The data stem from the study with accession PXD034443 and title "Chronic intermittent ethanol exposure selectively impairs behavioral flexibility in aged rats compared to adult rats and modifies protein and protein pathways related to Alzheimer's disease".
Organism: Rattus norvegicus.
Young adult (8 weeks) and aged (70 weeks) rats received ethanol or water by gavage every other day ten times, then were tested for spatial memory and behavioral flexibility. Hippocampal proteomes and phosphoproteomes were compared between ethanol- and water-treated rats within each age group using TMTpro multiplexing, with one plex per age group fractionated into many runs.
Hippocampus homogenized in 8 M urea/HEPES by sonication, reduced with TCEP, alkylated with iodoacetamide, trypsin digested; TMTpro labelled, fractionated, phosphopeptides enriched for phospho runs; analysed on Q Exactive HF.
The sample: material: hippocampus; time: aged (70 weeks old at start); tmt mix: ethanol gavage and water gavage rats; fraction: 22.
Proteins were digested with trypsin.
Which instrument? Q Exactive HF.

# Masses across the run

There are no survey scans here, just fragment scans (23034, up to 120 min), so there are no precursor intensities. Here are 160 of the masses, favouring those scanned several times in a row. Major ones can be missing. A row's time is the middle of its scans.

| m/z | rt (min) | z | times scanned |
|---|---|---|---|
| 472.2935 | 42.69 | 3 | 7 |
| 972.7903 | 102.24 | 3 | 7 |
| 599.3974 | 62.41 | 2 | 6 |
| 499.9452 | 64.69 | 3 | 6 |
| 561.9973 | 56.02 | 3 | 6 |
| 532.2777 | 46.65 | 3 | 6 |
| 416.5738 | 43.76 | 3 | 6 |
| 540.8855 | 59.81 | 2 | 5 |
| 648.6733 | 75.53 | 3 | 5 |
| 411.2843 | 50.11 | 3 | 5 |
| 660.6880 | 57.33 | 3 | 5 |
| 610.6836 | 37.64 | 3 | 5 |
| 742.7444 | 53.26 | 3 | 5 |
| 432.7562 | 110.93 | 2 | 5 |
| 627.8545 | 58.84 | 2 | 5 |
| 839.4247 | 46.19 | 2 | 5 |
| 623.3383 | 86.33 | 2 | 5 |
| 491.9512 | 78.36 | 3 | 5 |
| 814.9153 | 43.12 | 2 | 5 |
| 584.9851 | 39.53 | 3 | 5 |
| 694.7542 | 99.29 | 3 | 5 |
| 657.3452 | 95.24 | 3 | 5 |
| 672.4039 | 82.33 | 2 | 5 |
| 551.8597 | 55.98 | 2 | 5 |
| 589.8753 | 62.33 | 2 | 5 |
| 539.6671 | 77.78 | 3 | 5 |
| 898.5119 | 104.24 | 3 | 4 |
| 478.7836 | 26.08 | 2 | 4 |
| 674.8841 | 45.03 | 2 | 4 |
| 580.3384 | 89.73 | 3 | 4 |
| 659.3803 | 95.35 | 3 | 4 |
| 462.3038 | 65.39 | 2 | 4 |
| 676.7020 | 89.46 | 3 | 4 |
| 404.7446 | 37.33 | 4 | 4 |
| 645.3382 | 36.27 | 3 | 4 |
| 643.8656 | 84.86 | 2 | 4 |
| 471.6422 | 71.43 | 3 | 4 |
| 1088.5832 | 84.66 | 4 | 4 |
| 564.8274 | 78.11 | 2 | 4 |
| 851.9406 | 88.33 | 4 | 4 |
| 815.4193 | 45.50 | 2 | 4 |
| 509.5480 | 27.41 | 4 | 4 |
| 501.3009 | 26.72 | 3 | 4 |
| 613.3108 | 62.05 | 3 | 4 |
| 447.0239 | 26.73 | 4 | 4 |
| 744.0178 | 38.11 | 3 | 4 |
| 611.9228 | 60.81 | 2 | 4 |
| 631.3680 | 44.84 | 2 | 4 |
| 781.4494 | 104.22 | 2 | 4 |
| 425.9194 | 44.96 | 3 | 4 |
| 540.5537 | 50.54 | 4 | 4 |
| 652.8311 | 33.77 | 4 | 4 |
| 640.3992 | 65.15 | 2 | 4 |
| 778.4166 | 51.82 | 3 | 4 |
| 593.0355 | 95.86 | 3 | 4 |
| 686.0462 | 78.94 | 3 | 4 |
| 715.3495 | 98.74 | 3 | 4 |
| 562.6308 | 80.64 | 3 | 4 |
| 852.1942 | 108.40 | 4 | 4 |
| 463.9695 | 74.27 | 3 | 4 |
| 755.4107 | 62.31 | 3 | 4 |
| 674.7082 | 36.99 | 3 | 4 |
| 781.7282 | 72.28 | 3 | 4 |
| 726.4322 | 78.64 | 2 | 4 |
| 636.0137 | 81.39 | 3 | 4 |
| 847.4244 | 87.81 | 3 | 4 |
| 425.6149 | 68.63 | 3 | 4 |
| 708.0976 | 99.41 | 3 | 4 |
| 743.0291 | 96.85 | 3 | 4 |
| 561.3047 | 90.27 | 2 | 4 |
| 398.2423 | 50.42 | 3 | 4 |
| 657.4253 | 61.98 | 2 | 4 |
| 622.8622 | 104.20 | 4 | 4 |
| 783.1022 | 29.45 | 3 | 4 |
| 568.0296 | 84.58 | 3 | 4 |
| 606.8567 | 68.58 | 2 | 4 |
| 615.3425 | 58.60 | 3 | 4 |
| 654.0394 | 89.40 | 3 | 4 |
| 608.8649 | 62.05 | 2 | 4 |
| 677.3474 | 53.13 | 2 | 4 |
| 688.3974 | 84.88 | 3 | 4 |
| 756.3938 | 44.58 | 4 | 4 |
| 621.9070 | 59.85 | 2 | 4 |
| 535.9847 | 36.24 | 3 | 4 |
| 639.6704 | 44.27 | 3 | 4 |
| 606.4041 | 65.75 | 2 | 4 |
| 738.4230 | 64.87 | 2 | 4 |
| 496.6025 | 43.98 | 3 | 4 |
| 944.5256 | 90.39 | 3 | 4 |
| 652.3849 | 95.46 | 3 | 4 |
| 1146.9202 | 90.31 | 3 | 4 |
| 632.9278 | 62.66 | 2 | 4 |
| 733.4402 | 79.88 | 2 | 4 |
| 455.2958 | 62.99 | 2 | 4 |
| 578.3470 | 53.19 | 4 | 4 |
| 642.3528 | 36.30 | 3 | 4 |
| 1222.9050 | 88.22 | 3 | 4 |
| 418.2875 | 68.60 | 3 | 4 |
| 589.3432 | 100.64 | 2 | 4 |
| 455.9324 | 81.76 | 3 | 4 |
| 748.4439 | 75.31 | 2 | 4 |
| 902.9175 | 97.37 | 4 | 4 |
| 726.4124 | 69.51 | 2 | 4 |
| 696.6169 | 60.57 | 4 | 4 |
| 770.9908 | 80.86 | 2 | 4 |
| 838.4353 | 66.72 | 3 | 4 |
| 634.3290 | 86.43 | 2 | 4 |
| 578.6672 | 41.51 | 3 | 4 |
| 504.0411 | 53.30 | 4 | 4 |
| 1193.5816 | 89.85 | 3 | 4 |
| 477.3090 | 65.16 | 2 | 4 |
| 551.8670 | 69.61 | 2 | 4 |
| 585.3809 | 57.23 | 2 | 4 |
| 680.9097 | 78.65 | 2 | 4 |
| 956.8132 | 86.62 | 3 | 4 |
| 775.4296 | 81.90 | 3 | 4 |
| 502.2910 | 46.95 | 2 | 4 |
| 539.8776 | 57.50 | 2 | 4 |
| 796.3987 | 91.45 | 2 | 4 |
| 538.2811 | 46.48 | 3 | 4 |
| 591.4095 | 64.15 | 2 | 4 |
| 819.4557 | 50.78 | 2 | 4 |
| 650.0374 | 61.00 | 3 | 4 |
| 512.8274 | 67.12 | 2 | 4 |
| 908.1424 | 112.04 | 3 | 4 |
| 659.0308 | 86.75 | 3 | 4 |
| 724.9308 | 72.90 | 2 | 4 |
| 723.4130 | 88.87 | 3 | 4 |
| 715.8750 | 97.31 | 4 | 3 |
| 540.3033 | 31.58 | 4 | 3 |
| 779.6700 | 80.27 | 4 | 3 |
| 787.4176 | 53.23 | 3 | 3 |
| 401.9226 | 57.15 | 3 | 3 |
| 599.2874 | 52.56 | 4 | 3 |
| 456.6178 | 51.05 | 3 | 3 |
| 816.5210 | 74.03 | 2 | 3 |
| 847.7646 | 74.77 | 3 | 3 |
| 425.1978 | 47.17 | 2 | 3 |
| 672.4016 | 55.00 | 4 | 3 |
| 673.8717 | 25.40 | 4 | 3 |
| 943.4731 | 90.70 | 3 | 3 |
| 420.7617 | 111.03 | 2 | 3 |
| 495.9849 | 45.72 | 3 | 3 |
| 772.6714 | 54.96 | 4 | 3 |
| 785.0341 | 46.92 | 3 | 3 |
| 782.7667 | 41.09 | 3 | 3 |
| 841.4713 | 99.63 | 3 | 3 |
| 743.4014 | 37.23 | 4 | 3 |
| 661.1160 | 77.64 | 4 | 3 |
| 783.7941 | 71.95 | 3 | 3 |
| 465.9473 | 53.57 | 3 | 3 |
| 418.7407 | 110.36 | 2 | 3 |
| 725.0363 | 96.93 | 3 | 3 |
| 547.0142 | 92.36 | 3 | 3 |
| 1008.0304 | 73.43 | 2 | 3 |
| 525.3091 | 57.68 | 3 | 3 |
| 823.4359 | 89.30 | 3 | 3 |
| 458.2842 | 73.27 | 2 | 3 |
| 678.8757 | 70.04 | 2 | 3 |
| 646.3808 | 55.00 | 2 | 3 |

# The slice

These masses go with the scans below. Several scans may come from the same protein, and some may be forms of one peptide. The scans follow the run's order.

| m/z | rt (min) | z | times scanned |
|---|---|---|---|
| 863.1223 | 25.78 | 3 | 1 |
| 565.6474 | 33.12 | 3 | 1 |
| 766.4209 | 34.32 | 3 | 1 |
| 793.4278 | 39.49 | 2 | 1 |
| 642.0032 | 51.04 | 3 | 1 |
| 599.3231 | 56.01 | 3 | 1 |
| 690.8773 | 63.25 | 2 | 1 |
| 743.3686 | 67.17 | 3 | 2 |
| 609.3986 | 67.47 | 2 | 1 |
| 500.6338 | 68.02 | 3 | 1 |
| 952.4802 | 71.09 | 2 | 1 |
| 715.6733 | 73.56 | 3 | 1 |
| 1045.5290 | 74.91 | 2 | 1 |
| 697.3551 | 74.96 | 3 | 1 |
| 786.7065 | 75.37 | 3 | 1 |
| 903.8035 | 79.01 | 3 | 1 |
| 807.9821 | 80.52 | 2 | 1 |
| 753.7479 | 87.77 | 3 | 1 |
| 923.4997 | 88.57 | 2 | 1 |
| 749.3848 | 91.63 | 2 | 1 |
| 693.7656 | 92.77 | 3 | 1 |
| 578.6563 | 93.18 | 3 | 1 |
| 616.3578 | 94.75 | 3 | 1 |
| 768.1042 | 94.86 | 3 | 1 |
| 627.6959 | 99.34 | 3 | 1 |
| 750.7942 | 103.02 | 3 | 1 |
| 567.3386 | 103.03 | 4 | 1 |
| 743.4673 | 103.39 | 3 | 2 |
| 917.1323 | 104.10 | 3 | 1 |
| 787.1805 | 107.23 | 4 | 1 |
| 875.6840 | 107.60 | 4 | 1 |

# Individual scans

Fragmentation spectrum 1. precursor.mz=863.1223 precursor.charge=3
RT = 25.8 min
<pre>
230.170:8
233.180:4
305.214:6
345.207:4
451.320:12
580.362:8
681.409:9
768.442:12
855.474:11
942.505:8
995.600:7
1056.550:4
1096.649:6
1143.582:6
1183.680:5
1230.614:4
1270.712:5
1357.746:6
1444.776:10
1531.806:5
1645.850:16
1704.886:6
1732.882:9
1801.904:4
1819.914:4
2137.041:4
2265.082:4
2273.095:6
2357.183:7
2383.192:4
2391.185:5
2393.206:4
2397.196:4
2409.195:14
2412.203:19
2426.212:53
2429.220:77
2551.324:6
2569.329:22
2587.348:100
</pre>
Peptide: [+304.2071]-EK[+304.2071]ETSSSSSNSSSTEK[+304.2071] (confidence 99%)
Source protein: Zinc finger, MYND-type containing 8 (Zmynd8, A0A8I5XZV4)
Fragment assignments:
2587.348,precursor
1645.850,b10
768.442,y4
451.320,y1
855.474,y5
1444.776,b8
1732.882,b11
681.409,y3
942.505,y6
580.362,y2
995.600,b3
1357.746,b7
1143.582,y8
305.214,tag ion
1096.649,b4
1704.886,a11
1531.806,b9
1183.680,b5
1270.712,b6
1230.614,y9
1819.914,b12
1056.550,y7
1801.904,b12-H2O
2137.041,b15

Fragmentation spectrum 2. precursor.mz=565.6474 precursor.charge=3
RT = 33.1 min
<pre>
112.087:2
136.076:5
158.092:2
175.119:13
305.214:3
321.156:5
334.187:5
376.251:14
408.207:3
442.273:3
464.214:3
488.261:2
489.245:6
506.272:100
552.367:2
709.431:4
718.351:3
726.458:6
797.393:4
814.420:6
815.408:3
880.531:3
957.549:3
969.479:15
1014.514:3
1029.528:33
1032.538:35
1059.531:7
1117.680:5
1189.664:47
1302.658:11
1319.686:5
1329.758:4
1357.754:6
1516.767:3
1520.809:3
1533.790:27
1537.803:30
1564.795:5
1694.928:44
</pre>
Peptide: [+304.2071]-APPRPGPPDPAYR (confidence 99%)
Source protein: Transmembrane protein 198 (Tmem198, A6JW38)
Fragment assignments:
506.272,y4
1189.664,b9
1694.928,precursor
969.479,y9
376.251,b1
175.119,y1
1302.658,y12-NH3
1357.754,b11
489.245,y4-NH3
726.458,b4
1319.686,y12
136.076,Imm-Y
321.156,y2-NH3
797.393,y7-H2O
1329.758,a11
709.431,b4-NH3
815.408,y7
408.207,y7²⁺
718.351,y6
305.214,tag ion
1520.809,b12
464.214,PGPPD internal
880.531,b6
112.087,Imm-R-NH3
488.261,y4-H2O
158.092,y1-NH3

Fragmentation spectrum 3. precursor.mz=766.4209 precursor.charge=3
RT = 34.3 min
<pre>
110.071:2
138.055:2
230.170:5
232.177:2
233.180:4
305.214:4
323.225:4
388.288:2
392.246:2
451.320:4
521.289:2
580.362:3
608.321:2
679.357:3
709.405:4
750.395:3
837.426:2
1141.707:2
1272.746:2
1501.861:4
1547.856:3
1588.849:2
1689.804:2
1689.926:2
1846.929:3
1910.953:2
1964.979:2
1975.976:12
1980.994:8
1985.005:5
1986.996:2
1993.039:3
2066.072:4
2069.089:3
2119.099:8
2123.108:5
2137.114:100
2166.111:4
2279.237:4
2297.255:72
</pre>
Peptide: [+304.2071]-SESAASSTMK[+304.2071]EEK[+304.2071] (confidence 90%)
Source protein: Telomeric repeat-binding factor (Terf2, D3ZJF7)
Fragment assignments:
2297.255,precursor
451.320,y1
305.214,tag ion
709.405,y3
1846.929,b12
750.395,b5
580.362,y2
1547.856,y8
679.357,b4
1141.707,y4
521.289,b2
837.426,b6
1588.849,b10
1272.746,y5
608.321,b3
392.246,b1
1689.926,y10

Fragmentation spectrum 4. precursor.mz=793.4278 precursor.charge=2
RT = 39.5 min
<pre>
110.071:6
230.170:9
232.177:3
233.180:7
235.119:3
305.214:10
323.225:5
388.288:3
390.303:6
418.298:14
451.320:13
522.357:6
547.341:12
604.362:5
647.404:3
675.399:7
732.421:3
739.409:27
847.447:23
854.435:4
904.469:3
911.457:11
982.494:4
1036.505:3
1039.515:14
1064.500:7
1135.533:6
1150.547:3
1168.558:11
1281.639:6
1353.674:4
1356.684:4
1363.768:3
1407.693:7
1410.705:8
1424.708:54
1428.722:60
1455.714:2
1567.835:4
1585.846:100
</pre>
Peptide: [+304.2071]-LEGAGDGC[+57.0215]AK[+304.2071] (confidence 99%)
Source protein: Adducin 1 (Add1, A0ABK0LRD9)
Fragment assignments:
1585.846,precursor
739.409,y4
847.447,b6
418.298,b1
1039.515,y8
451.320,y1
547.341,b2
911.457,y6
1168.558,y9
305.214,tag ion
1064.500,b8
675.399,b4
522.357,y2
390.303,a1
1135.533,b9
604.362,b3
982.494,y7
854.435,y5
732.421,b5
1036.505,a8
647.404,a4
904.469,b7
1150.547,y9-H2O

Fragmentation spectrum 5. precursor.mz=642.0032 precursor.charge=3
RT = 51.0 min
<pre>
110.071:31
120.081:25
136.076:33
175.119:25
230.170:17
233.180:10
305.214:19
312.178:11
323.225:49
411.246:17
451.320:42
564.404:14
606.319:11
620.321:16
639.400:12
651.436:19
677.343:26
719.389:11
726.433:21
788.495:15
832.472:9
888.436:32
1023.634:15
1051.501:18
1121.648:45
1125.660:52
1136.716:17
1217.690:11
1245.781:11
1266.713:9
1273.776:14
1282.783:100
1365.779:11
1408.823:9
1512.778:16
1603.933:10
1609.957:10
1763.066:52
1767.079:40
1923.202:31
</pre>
Peptide: [+304.2071]-EGEGPNYFSSTK[+304.2071] (confidence 99%)
Source protein: 3',5'-cyclic-AMP phosphodiesterase 4B (Pde4b, P14646)
Fragment assignments:
451.320,y1
136.076,Imm-Y
888.436,b6
677.343,b4
120.081,Imm-F
726.433,y4
305.214,tag ion
1051.501,b7
620.321,b3
639.400,y3

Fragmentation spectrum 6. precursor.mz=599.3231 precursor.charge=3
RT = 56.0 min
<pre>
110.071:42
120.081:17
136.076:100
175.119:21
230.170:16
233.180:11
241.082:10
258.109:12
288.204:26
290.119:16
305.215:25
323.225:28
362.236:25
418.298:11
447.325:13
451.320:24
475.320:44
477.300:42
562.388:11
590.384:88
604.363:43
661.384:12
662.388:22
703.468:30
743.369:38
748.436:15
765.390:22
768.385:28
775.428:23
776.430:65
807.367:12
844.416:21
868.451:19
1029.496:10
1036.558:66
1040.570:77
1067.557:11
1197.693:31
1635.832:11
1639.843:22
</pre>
Peptide: [+304.2071]-TALINATGEEVAM[+15.9949]R (confidence 90%)
Source protein: Prelamin-A/C (Lmna, P48679)
Fragment assignments:
590.384,b3
477.300,b2
743.369,y7-CH4SO
703.468,b4
305.215,tag ion
844.416,y8-CH4SO
175.119,y1
807.367,y7
562.388,a3
1029.496,y10-CH4SO

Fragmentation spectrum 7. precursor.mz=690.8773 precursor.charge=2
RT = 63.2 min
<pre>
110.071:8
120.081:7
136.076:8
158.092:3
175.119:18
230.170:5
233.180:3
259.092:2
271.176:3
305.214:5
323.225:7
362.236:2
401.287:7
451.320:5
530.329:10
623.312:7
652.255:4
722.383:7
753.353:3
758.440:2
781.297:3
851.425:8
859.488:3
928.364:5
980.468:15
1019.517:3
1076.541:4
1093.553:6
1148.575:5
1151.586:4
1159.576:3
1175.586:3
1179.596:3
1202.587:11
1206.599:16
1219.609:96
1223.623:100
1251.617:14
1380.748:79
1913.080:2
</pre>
Peptide: [+304.2071]-GC[+57.0215]TVEELLR (confidence 99%)
Source protein: RAS guanyl-releasing protein 2 (Rasgrp2, P0C643)
Fragment assignments:
1380.748,precursor
175.119,y1
980.468,b6
530.329,y4
851.425,b5
401.287,y3
722.383,b4
623.312,b3
1093.553,b7
305.214,tag ion
158.092,y1-NH3
271.176,y2-NH3
859.488,y7
1019.517,y8
362.236,b1
758.440,y6

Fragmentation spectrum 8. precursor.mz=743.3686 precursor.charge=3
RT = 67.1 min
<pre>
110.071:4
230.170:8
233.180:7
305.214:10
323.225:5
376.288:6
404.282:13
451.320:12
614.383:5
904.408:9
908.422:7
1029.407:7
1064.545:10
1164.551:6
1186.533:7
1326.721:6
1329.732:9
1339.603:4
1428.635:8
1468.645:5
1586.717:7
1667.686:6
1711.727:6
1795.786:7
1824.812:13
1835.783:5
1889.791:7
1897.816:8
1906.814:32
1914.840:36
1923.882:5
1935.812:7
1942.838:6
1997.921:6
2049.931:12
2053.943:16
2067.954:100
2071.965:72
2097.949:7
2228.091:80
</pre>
Peptide: [+304.2071]-VLNEEC[+57.0215]DQNWYK[+304.2071] and a sodium ion in place of a proton (+21.982 Da), position not fixed by the fragments (confidence 90%)
Source protein: Growth factor receptor-bound protein 2 (Grb2, P62994)
Fragment assignments:
2228.091,precursor
404.282,b1
1824.812,y11
451.320,y1
305.214,tag ion
1428.635,b9
1186.533,b7
376.288,a1
1711.727,y10
1468.645,y8
614.383,y2
1339.603,y7

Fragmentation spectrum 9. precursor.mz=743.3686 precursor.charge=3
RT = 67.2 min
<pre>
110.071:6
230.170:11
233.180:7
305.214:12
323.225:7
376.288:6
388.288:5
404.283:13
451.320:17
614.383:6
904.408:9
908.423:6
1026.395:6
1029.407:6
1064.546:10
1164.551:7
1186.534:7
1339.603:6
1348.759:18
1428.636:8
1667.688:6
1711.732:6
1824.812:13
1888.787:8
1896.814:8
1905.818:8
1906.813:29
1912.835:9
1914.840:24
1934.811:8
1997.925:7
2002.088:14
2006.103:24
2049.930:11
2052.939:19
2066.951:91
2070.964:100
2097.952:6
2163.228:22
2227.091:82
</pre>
Peptide: [+304.2071]-VLNEEC[+57.0215]DQNWYK[+304.2071] plus a sodium ion in place of a proton (+21.982 Da), site not determined (confidence 40%); else something else (confidence 60%)
Source protein: Growth factor receptor-bound protein 2 (Grb2, P62994), if the peptide is right
Fragment assignments:
451.320,y1
1824.812,y11
404.283,b1
305.214,tag ion
1428.636,b9
1186.534,b7
1339.603,y7
376.288,a1
614.383,y2
1711.732,y10

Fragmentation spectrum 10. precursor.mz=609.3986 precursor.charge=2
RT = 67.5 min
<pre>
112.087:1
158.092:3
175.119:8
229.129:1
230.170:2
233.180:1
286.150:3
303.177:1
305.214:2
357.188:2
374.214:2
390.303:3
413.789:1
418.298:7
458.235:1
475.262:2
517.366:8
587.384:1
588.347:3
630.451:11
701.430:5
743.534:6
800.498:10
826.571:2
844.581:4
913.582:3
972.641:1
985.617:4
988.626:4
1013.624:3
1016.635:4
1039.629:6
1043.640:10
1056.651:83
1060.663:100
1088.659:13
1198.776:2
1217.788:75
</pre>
Peptide: [+304.2071]-LVIITAGAR (confidence 99%)
Source protein: L-lactate dehydrogenase A chain (Ldha, P04642) (or a close relative)
Fragment assignments:
1217.788,precursor
630.451,b3
800.498,y8
517.366,b2
175.119,y1
418.298,b1
743.534,b4
701.430,y7
844.581,b5
286.150,y3-NH3
158.092,y1-NH3
588.347,y6
390.303,a1
305.214,tag ion
475.262,y5
826.571,b5-H2O
357.188,y4-NH3
374.214,y4
972.641,b7
303.177,y3
458.235,y5-NH3
229.129,y2-NH3
112.087,Imm-R-NH3

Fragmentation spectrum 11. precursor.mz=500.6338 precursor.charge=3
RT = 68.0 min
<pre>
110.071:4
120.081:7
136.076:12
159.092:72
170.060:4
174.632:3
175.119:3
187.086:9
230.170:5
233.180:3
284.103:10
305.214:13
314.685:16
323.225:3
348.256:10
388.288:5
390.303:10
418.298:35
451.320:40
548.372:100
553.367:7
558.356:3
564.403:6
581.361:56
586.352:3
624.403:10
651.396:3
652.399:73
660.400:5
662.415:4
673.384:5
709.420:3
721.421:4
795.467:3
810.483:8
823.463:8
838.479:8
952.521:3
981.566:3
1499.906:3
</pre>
Peptide: [+304.2071]-LYAWNPK[+304.2071] (confidence 99%)
Source protein: Cytoplasmic aconitate hydratase (Aco1, Q63270)
Fragment assignments:
548.372,y2
652.399,b3
159.092,Imm-W
581.361,b2
451.320,y1
418.298,b1
305.214,tag ion
136.076,Imm-Y
624.403,a3
390.303,a1
810.483,a4
838.479,b4
553.367,a2
662.415,y3
952.521,b5

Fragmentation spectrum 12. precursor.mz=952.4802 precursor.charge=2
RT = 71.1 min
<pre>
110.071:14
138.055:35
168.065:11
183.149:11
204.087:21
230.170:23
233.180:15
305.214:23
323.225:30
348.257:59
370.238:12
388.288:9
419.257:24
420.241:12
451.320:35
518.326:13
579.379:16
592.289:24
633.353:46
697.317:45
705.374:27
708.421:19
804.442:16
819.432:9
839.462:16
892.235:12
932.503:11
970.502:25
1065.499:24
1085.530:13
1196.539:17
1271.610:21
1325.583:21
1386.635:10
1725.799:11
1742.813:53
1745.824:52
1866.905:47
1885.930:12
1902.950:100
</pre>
Peptide: [+304.2071]-NVDWDMMEQK[+304.2071] (confidence 99%)
Source protein: Protein kinase C iota type (Prkci, F1M7Y5)
Fragment assignments:
633.353,b3
451.320,y1
970.502,y5
1065.499,b6
419.257,b1
305.214,tag ion
1325.583,b8
1271.610,y7
708.421,y3
1196.539,b7
579.379,y2
839.462,y4
1085.530,y6
518.326,b2
1386.635,y8
819.432,b4

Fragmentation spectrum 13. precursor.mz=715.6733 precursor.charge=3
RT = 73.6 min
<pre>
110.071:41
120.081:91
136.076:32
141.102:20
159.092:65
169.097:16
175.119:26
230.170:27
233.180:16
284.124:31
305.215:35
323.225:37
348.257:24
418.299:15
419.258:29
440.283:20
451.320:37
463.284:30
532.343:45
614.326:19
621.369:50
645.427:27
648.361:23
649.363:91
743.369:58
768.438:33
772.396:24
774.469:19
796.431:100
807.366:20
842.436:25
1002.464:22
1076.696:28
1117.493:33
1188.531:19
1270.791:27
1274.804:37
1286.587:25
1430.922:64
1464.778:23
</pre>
Peptide: [+304.2071]-TGWFPADC[+57.0215]VEEVQM[+15.9949]R (confidence 90%)
Source protein: SH3 and multiple ankyrin repeat domains protein 3 (Shank3, Q9JLU4)
Fragment assignments:
796.431,b4
649.363,b3
120.081,Imm-F
159.092,Imm-W
743.369,y6-CH4SO
621.369,a3
305.215,tag ion
1117.493,y9-CH4SO
768.438,a4
284.124,PAD internal
463.284,b2
175.119,y1
842.436,y7-CH4SO
1002.464,y8-CH4SO
807.366,y6
1188.531,y10-CH4SO
614.326,y5-CH4SO

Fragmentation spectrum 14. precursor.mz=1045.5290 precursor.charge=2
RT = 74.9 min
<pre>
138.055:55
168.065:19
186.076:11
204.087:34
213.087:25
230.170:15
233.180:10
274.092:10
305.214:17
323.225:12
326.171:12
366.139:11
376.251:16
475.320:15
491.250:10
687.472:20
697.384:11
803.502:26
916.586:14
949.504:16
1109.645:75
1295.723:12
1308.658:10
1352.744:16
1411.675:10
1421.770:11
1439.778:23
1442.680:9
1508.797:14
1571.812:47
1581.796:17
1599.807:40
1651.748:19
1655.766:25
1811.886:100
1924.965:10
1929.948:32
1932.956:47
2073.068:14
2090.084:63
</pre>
Peptide: [+304.2071]-EK[+304.2071]QDWGSC[+57.0215]PDIF (confidence 99%)
Source protein: Oxysterol-binding protein (Osbp, D4A9D8)
Fragment assignments:
1811.886,b10
1109.645,b4
1571.812,a8
1599.807,b8
1439.778,b7
1581.796,b8-H2O
305.214,tag ion
1352.744,b6
326.171,PDI internal
1295.723,b5
1421.770,b7-H2O
491.250,y4
1924.965,b11

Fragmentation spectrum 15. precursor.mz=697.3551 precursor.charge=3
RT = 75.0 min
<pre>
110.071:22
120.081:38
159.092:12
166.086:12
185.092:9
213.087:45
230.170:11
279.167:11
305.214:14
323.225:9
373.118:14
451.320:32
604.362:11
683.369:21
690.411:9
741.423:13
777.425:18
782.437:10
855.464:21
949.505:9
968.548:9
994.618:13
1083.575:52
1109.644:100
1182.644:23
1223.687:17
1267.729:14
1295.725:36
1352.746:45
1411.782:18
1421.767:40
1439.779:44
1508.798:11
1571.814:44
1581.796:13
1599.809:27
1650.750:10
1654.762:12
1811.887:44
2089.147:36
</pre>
The same neutral mass as scan 14, at another charge and at about the same time. Recurring here: scan 14's b4, b5, b6, b7, b8 and b10.
Peptide: [+304.2071]-EK[+304.2071]QDWGSC[+57.0215]PDIF (confidence 99%)
Source protein: Oxysterol-binding protein (Osbp, D4A9D8)
Fragment assignments:
1109.644,b4
213.087,PD internal
1352.746,b6
1439.779,b7
1811.887,b10
1571.814,a8
1421.767,b7-H2O
120.081,Imm-F
1295.725,b5
1599.809,b8
1411.782,a7
373.118,C[+57.0215]PD internal
1267.729,a5
305.214,tag ion
994.618,b3
1581.796,b8-H2O
166.086,y1
159.092,Imm-W
279.167,y2
185.092,PD-CO internal

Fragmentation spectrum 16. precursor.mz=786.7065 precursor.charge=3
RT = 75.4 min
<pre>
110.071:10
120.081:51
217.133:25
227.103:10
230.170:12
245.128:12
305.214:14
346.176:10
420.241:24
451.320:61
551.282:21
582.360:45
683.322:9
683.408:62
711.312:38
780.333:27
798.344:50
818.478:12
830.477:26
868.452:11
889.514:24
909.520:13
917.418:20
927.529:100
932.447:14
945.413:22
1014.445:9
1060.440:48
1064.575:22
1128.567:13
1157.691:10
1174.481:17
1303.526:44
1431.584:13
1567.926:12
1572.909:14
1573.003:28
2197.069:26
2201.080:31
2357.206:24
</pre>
Peptide: [+304.2071]-DMC[+57.0215]SFDNEQPFTMK[+304.2071] (confidence 99%)
Source protein: Protein kinase C iota type (Prkci, F1M7Y5)
Fragment assignments:
927.529,y5
683.408,y3
451.320,y1
120.081,Imm-F
798.344,b4
1060.440,b6
582.360,y2
1303.526,b8
711.312,b3
780.333,b4-H2O
830.477,y4
217.133,PF-CO internal
420.241,b1
945.413,b5
551.282,b2
917.418,a5
1174.481,b7
305.214,tag ion
909.520,y5-H2O
1431.584,b9
245.128,PF internal
346.176,PFT internal
683.322,a3

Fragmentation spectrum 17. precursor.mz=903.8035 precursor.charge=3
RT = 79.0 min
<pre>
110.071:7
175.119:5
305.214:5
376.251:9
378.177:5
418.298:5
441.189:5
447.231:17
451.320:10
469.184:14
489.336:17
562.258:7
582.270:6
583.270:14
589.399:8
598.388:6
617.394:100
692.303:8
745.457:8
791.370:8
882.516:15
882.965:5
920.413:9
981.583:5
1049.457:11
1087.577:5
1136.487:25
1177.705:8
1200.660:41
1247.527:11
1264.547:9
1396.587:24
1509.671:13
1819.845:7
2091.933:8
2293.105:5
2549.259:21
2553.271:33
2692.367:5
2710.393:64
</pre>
Peptide: [+304.2071]-LTHDIELTLDYEM[+15.9949]YNSK[+304.2071] (confidence 60%); else something else (confidence 40%)
Source protein: Transferrin receptor protein 1 (Tfrc, Q99376), if the peptide is right
Fragment assignments:
451.320,y1
110.071,Imm-H
305.214,tag ion
418.298,b1

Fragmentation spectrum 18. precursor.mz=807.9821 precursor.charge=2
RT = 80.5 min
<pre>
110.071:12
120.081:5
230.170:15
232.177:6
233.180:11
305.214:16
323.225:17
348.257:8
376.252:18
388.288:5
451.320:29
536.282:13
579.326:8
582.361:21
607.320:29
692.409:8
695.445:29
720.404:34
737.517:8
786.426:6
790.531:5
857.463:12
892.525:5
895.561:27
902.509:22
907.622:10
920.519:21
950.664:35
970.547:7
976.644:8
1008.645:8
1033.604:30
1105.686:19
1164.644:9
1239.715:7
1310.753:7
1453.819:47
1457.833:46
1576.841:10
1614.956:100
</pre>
Peptide: [+304.2071]-AC[+57.0215]AISILMK[+304.2071] (confidence 99%)
Source protein: L-lactate dehydrogenase A chain (Ldha, P04642)
Fragment assignments:
1614.956,precursor
720.404,b4
1033.604,b7
695.445,y3
451.320,y1
607.320,b3
895.561,y5
902.509,b6-H2O
582.361,y2
920.519,b6
376.252,b1
305.214,tag ion
536.282,b2
1164.644,b8
348.257,a1
692.409,a4
1008.645,y6
579.326,a3
1239.715,y8
892.525,a6

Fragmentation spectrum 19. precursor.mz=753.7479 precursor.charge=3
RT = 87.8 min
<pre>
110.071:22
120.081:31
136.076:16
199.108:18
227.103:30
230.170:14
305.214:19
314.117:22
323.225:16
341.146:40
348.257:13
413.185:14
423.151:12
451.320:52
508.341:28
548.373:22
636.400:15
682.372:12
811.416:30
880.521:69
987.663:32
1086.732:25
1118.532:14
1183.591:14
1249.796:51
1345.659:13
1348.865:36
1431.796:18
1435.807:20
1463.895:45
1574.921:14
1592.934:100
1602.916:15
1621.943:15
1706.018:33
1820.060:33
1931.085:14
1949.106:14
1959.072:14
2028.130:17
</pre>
Peptide: [+42.0106]-GNPENIEDVYVAVIRPK[+304.2071] (confidence 98%)
Source protein: Krev interaction trapped protein 1 (Krit1, A6K277)
Fragment assignments:
1592.934,y11
451.320,y1
1249.796,y8
1463.895,y10
341.146,NPE internal
1348.865,y9
1820.060,y13
1706.018,y12
987.663,y6
227.103,PE internal
1086.732,y7
548.373,y2
305.214,tag ion
199.108,PE-CO internal
2028.130,y15-H2O
136.076,Imm-Y
1931.085,y14-H2O
1949.106,y14
1574.921,y11-H2O
423.151,b4-NH3

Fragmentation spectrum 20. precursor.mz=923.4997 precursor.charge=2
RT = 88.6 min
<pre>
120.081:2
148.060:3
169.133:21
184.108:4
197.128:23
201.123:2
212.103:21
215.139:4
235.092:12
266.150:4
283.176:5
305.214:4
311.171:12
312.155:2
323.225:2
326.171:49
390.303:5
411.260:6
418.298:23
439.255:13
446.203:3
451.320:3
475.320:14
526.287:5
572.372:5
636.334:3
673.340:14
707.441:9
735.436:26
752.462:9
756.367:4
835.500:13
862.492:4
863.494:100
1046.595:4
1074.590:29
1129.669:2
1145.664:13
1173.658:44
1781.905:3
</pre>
Peptide: [+304.2071]-IGPYQPNVPVEISE (confidence 99%)
Source protein: Matrin 3 (Matr3, A0ABK0LRD8)
Fragment assignments:
863.494,b5
326.171,PVE internal
1173.658,b8
1074.590,b7
735.436,b4
418.298,b1
197.128,VP internal
169.133,VP-CO internal
212.103,PN internal
475.320,b2
673.340,y6
1145.664,a8
835.500,a5
439.255,PVEI internal
311.171,PNV internal
235.092,y2
707.441,a4
390.303,a1
572.372,b3
526.287,PVEIS internal
305.214,tag ion
184.108,PN-CO internal
1046.595,a7
446.203,GPYQ internal
636.334,PNVPVE internal
148.060,y1
201.123,IS internal

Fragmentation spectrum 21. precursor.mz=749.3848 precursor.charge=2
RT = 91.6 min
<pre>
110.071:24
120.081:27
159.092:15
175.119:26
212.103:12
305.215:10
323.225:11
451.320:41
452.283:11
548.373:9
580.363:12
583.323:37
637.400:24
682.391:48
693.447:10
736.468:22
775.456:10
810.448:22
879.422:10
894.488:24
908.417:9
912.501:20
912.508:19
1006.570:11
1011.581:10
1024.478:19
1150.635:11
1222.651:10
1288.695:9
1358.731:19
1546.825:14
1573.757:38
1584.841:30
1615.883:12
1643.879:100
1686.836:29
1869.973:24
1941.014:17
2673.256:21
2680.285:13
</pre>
Peptide: no reliable match

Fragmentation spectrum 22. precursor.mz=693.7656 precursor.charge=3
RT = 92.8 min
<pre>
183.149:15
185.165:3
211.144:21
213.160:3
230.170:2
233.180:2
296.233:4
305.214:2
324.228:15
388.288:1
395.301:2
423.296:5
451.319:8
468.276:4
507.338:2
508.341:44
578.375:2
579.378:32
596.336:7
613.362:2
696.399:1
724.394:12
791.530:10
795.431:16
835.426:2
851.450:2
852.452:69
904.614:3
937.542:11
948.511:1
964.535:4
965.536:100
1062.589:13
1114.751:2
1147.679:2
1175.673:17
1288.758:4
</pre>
Peptide: [+304.2071]-YQQAGLPLIVLAGK[+304.2071] (confidence 99%)
Source protein: Cytoplasmic aconitate hydratase (Aco1, Q63270)
Fragment assignments:
965.536,b6
852.452,b5
508.341,y2
579.378,y3
211.144,LP internal
1175.673,b8
795.431,b4
324.228,LPL internal
183.149,LP-CO internal
1062.589,b7
724.394,b3
937.542,a6
791.530,y5
451.319,y1
596.336,b2
423.296,PLIV internal
1288.758,b9
468.276,b1
185.165,IV-CO internal
213.160,IV internal
904.614,y6
305.214,tag ion
1114.751,y8
1147.679,a8
835.426,b5-NH3
948.511,b6-NH3
696.399,a3

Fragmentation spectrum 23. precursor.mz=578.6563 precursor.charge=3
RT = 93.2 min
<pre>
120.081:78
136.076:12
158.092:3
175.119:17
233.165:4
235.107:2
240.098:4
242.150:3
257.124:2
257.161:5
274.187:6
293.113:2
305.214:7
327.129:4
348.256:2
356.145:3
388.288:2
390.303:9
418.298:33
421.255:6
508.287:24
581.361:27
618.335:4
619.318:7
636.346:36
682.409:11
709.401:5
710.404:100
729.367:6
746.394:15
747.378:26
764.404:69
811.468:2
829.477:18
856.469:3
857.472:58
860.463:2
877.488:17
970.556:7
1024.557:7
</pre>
Peptide: [+304.2071]-IYEFIQQSFVR (confidence 99%)
Source protein: Sodium channel protein type 1 subunit alpha (Scn1a, P04774)
Fragment assignments:
710.404,b3
120.081,Imm-F
764.404,y6
857.472,b4
636.346,y5
418.298,b1
581.361,b2
747.378,y6-NH3
508.287,y4
829.477,a4
175.119,y1
877.488,y7
746.394,y6-H2O
136.076,Imm-Y
682.409,a3
390.303,a1
970.556,b5
619.318,y5-NH3
1024.557,y8
305.214,tag ion
421.255,y3
274.187,y2
257.161,y2-NH3
618.335,y5-H2O
158.092,y1-NH3
242.150,IQ internal
293.113,YE internal
860.463,y7-NH3
257.124,QQ internal
235.107,SF internal

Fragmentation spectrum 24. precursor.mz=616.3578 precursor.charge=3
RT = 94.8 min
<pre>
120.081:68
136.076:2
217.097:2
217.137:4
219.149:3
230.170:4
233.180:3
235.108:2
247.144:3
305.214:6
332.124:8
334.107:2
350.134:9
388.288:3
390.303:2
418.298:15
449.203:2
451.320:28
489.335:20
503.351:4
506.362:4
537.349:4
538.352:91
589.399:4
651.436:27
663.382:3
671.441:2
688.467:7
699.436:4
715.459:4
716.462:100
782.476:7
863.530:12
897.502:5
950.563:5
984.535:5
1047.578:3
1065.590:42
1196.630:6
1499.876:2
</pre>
Peptide: [+304.2071]-LAQVFSDMISK[+304.2071] (confidence 99%)
Source protein: Transferrin receptor protein 1 (Tfrc, Q99376)
Fragment assignments:
716.462,b4
538.352,y2
120.081,Imm-F
1065.590,b7
451.320,y1
651.436,y3
489.335,b2
418.298,b1
863.530,b5
350.134,FSD internal
332.124,FSD-H2O internal
688.467,a4
782.476,y4
1196.630,b8
305.214,tag ion
984.535,y6
950.563,b6
897.502,y5
589.399,a3
699.436,b4-NH3
1047.578,b7-H2O
219.149,VF-CO internal
247.144,VF internal
390.303,a1
217.097,FS-H2O internal
334.107,SDM internal
449.203,VFSD internal
235.108,FS internal

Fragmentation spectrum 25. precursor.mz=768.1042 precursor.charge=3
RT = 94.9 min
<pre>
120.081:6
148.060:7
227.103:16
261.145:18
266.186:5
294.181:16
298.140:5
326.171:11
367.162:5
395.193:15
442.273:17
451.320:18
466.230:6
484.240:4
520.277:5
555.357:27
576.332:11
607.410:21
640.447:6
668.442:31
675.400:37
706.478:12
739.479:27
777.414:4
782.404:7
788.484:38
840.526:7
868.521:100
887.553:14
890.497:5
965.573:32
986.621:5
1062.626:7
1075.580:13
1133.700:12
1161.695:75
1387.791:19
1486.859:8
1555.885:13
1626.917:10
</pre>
Peptide: [+304.2071]-HLIAEPPVPEVSALQGVLE (confidence 99%)
Source protein: Bardet-Biedl syndrome 9 (Bbs9, A0A1B0GWY0)
Fragment assignments:
868.521,b5
1161.695,b8
965.573,b6
668.442,b3
739.479,b4
555.357,b2
1387.791,b10
261.145,y2
442.273,b1
227.103,EP internal
294.181,PPV internal
395.193,AEPP internal
1555.885,b12-H2O
1133.700,a8
326.171,VPE internal
1626.917,b13-H2O
1486.859,b11
148.060,y1
840.526,a5
1062.626,b7
640.447,a3
520.277,PPVPE internal
298.140,AEP internal
484.240,PEVSA internal

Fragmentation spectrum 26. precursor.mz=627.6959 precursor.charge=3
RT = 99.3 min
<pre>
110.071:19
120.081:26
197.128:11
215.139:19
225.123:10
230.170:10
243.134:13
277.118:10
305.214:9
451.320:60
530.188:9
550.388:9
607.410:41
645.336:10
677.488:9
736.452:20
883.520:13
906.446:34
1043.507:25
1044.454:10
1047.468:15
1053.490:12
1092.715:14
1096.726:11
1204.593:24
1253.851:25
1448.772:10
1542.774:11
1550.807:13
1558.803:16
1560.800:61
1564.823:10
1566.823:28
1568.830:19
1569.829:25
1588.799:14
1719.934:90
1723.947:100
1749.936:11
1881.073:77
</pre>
Peptide: no reliable match

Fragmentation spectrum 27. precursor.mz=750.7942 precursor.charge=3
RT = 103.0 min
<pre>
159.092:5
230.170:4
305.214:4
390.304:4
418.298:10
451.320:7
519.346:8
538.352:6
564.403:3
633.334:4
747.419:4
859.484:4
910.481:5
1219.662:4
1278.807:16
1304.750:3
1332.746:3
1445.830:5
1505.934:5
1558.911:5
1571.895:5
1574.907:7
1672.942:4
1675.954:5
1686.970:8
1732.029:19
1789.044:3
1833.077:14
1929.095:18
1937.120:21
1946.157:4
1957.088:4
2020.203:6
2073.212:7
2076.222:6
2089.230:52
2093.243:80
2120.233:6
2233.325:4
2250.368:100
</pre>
Peptide: no confident match

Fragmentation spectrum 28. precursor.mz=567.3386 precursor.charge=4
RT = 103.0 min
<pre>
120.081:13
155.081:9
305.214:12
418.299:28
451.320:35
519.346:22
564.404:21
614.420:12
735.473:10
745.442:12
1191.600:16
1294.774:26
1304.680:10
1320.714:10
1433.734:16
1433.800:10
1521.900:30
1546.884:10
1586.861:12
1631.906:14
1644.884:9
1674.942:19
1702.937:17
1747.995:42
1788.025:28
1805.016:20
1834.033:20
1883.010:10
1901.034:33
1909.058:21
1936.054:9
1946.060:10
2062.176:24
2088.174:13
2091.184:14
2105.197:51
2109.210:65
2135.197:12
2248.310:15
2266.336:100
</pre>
Peptide: none found

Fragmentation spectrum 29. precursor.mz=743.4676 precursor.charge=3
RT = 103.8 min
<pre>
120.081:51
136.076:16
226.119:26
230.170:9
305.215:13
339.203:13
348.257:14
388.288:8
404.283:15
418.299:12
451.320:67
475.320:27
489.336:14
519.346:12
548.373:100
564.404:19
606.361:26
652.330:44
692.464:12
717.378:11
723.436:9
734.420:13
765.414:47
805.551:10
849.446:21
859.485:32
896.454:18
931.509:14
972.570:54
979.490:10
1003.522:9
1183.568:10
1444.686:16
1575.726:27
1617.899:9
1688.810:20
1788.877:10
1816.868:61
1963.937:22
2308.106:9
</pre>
Peptide: [+304.2071]-ITPENLPQILLQLK[+304.2071] (confidence 99%)
Source protein: Matrin 3 (Matr3, A0ABK0LRD8)
Fragment assignments:
451.320,y1
972.570,b6
859.485,b5
564.404,y2
339.203,LPQ internal
305.215,tag ion
519.346,b2
692.464,y3
418.299,b1
805.551,y4

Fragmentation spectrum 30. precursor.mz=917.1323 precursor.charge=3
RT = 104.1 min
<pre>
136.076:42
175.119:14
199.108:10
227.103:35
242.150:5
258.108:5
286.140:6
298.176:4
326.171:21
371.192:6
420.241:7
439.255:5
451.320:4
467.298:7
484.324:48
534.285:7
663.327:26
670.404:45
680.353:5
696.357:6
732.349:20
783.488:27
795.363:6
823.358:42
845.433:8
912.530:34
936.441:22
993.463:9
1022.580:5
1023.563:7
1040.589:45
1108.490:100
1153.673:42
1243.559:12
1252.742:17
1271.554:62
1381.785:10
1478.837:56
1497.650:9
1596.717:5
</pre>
Peptide: [+304.2071]-DNEC[+57.0215]LGDYPEVLQEIWPVLR (confidence 99%)
Source protein: CX3C chemokine receptor 1 (Cx3cr1, P35411)
Fragment assignments:
1108.490,b7
1271.554,b8
1478.837,y12
484.324,y4
670.404,y5
1040.589,y8
1153.673,y9
136.076,Imm-Y
823.358,b4
227.103,PE internal
912.530,y7
783.488,y6
663.327,b3
936.441,b5
326.171,PEV internal
1252.742,y10
175.119,y1
1243.559,a8
199.108,PE-CO internal
1381.785,y11
1497.650,b10
993.463,b6
467.298,y4-NH3
1023.563,y8-NH3
420.241,b1
534.285,b2
371.192,LQE internal
696.357,y17³⁺
286.140,LGD internal
795.363,a4
1022.580,y8-H2O
1596.717,b11
258.108,QE internal
242.150,LQ internal
439.255,PEVL internal

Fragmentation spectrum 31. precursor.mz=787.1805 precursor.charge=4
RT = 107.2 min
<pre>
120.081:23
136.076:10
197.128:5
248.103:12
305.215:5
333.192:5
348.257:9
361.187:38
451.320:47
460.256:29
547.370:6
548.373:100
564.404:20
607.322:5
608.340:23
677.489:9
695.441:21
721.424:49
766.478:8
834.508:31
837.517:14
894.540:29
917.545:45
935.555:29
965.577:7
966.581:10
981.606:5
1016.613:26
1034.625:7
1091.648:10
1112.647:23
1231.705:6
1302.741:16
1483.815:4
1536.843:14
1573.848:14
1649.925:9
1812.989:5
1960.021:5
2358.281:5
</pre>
Peptide: [+304.2071]-ATMLLTVGGTAYAIYM[+15.9949]LAM[+15.9949]AAFPK[+304.2071] (confidence 99%)
Source protein: Cytochrome c oxidase subunit 7A2, mitochondrial (Cox7a2, P35171)
Fragment assignments:
548.373,y2
721.424,b4
451.320,y1
917.545,b6-H2O
834.508,b5
935.555,b6
1016.613,b7-H2O
608.340,b3
120.081,Imm-F
695.441,y3
1302.741,b11-H2O
1536.843,b13-H2O
837.517,y5
136.076,Imm-Y
1091.648,b8
1649.925,b14-H2O
348.257,a1
766.478,y4
1034.625,b7
1231.705,b10-H2O
305.215,tag ion
1812.989,b15-H2O
1960.021,b16-H2O
1483.815,b12

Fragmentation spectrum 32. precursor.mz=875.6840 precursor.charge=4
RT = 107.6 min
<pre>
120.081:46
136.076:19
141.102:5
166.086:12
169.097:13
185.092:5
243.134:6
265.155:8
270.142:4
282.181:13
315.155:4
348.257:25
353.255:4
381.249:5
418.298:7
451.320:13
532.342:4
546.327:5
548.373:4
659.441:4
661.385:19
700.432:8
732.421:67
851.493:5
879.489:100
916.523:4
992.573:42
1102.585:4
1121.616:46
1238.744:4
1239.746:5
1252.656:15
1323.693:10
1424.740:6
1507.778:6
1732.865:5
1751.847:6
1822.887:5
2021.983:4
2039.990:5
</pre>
Peptide: [+304.2071]-INEAFIEMATTEDAQAAVDYYTTTPALVF (confidence 99%)
Source protein: Matrin 3 (Matr3, A0ABK0LRD8)
Fragment assignments:
879.489,b5
732.421,b4
1121.616,b7
120.081,Imm-F
992.573,b6
661.385,b3
136.076,Imm-Y
1252.656,b8
169.097,PA internal
282.181,PAL internal
166.086,y1
1323.693,b9
265.155,y2
418.298,b1
243.134,IE internal
1751.847,b13-H2O
1507.778,b11-H2O
1424.740,b10
381.249,PALV internal
546.327,y5
1822.887,b14-H2O
2039.990,b16
141.102,PA-CO internal
851.493,a5
532.342,b2
2021.983,b16-H2O

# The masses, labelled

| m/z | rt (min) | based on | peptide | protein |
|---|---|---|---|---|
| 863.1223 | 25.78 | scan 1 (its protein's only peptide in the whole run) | [+304.2071]-EK[+304.2071]ETSSSSSNSSSTEK[+304.2071] | Zmynd8 (rests on one peptide) |
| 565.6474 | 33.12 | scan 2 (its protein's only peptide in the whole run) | [+304.2071]-APPRPGPPDPAYR | Tmem198 (rests on one peptide) |
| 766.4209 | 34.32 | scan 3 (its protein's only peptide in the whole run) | [+304.2071]-SESAASSTMK[+304.2071]EEK[+304.2071] | Terf2 (rests on one peptide) |
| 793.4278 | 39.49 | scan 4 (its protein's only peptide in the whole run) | [+304.2071]-LEGAGDGC[+57.0215]AK[+304.2071] | Add1 (rests on one peptide) |
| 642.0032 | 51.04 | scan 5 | [+304.2071]-EGEGPNYFSSTK[+304.2071] | Pde4b |
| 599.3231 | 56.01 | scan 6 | [+304.2071]-TALINATGEEVAM[+15.9949]R | Lmna |
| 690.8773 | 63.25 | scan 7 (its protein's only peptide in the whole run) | [+304.2071]-GC[+57.0215]TVEELLR | Rasgrp2 (rests on one peptide) |
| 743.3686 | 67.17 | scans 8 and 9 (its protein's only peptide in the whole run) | [+304.2071]-VLNEEC[+57.0215]DQNWYK[+304.2071] and a sodium ion in place of a proton (+21.982 Da), position not fixed by the fragments | Grb2 (rests on one peptide) |
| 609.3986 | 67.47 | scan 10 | [+304.2071]-LVIITAGAR | Ldha (or a close relative) |
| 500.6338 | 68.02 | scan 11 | [+304.2071]-LYAWNPK[+304.2071] | Aco1 |
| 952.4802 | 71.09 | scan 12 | [+304.2071]-NVDWDMMEQK[+304.2071] | Prkci |
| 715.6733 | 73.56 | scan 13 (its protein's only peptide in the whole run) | [+304.2071]-TGWFPADC[+57.0215]VEEVQM[+15.9949]R | Shank3 (rests on one peptide) |
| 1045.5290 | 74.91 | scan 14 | [+304.2071]-EK[+304.2071]QDWGSC[+57.0215]PDIF | Osbp |
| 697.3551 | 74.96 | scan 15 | [+304.2071]-EK[+304.2071]QDWGSC[+57.0215]PDIF | Osbp |
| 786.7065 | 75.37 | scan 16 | [+304.2071]-DMC[+57.0215]SFDNEQPFTMK[+304.2071] | Prkci |
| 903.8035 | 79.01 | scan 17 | [+304.2071]-LTHDIELTLDYEM[+15.9949]YNSK[+304.2071] (uncertain) | Tfrc, if the peptide is right |
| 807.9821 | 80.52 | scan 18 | [+304.2071]-AC[+57.0215]AISILMK[+304.2071] | Ldha |
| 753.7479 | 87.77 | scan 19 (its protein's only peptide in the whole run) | [+42.0106]-GNPENIEDVYVAVIRPK[+304.2071] | Krit1 (rests on one peptide) |
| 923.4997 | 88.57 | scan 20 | [+304.2071]-IGPYQPNVPVEISE | Matr3 |
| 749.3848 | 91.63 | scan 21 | not assigned | - |
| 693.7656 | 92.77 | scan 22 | [+304.2071]-YQQAGLPLIVLAGK[+304.2071] | Aco1 |
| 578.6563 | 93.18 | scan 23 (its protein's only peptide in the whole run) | [+304.2071]-IYEFIQQSFVR | Scn1a (rests on one peptide) |
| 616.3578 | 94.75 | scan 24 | [+304.2071]-LAQVFSDMISK[+304.2071] | Tfrc |
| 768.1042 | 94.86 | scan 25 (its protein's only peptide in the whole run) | [+304.2071]-HLIAEPPVPEVSALQGVLE | Bbs9 (rests on one peptide) |
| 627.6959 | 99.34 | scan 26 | not assigned | - |
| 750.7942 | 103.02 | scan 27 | not assigned | - |
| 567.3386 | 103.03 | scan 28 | not assigned | - |
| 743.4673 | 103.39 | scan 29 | [+304.2071]-ITPENLPQILLQLK[+304.2071] | Matr3 |
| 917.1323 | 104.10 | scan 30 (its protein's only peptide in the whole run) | [+304.2071]-DNEC[+57.0215]LGDYPEVLQEIWPVLR | Cx3cr1 (rests on one peptide) |
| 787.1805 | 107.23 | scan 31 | [+304.2071]-ATMLLTVGGTAYAIYM[+15.9949]LAM[+15.9949]AAFPK[+304.2071] | Cox7a2 |
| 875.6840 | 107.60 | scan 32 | [+304.2071]-INEAFIEMATTEDAQAAVDYYTTTPALVF | Matr3 |

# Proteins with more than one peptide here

- Scans 10 and 18: 2 peptides of L-lactate dehydrogenase A chain (Ldha, P04642). These scans cover residues 34-42 and 91-99 of its 332 residues. 1 of the peptides could also come from a close relative.
- Scans 11 and 22: 2 peptides of Cytoplasmic aconitate hydratase (Aco1, Q63270). These scans cover residues 633-639 and 759-772 of its 889 residues.
- Scans 12 and 16: 2 peptides of Protein kinase C iota type (Prkci, F1M7Y5). These scans cover residues 56-69 and 524-533 of its 596 residues.
- Scans 20, 29 and 32: 3 peptides of Matrin 3 (Matr3, A0ABK0LRD8). These scans cover residues 133-146, 434-462 and 779-792 of its 792 residues.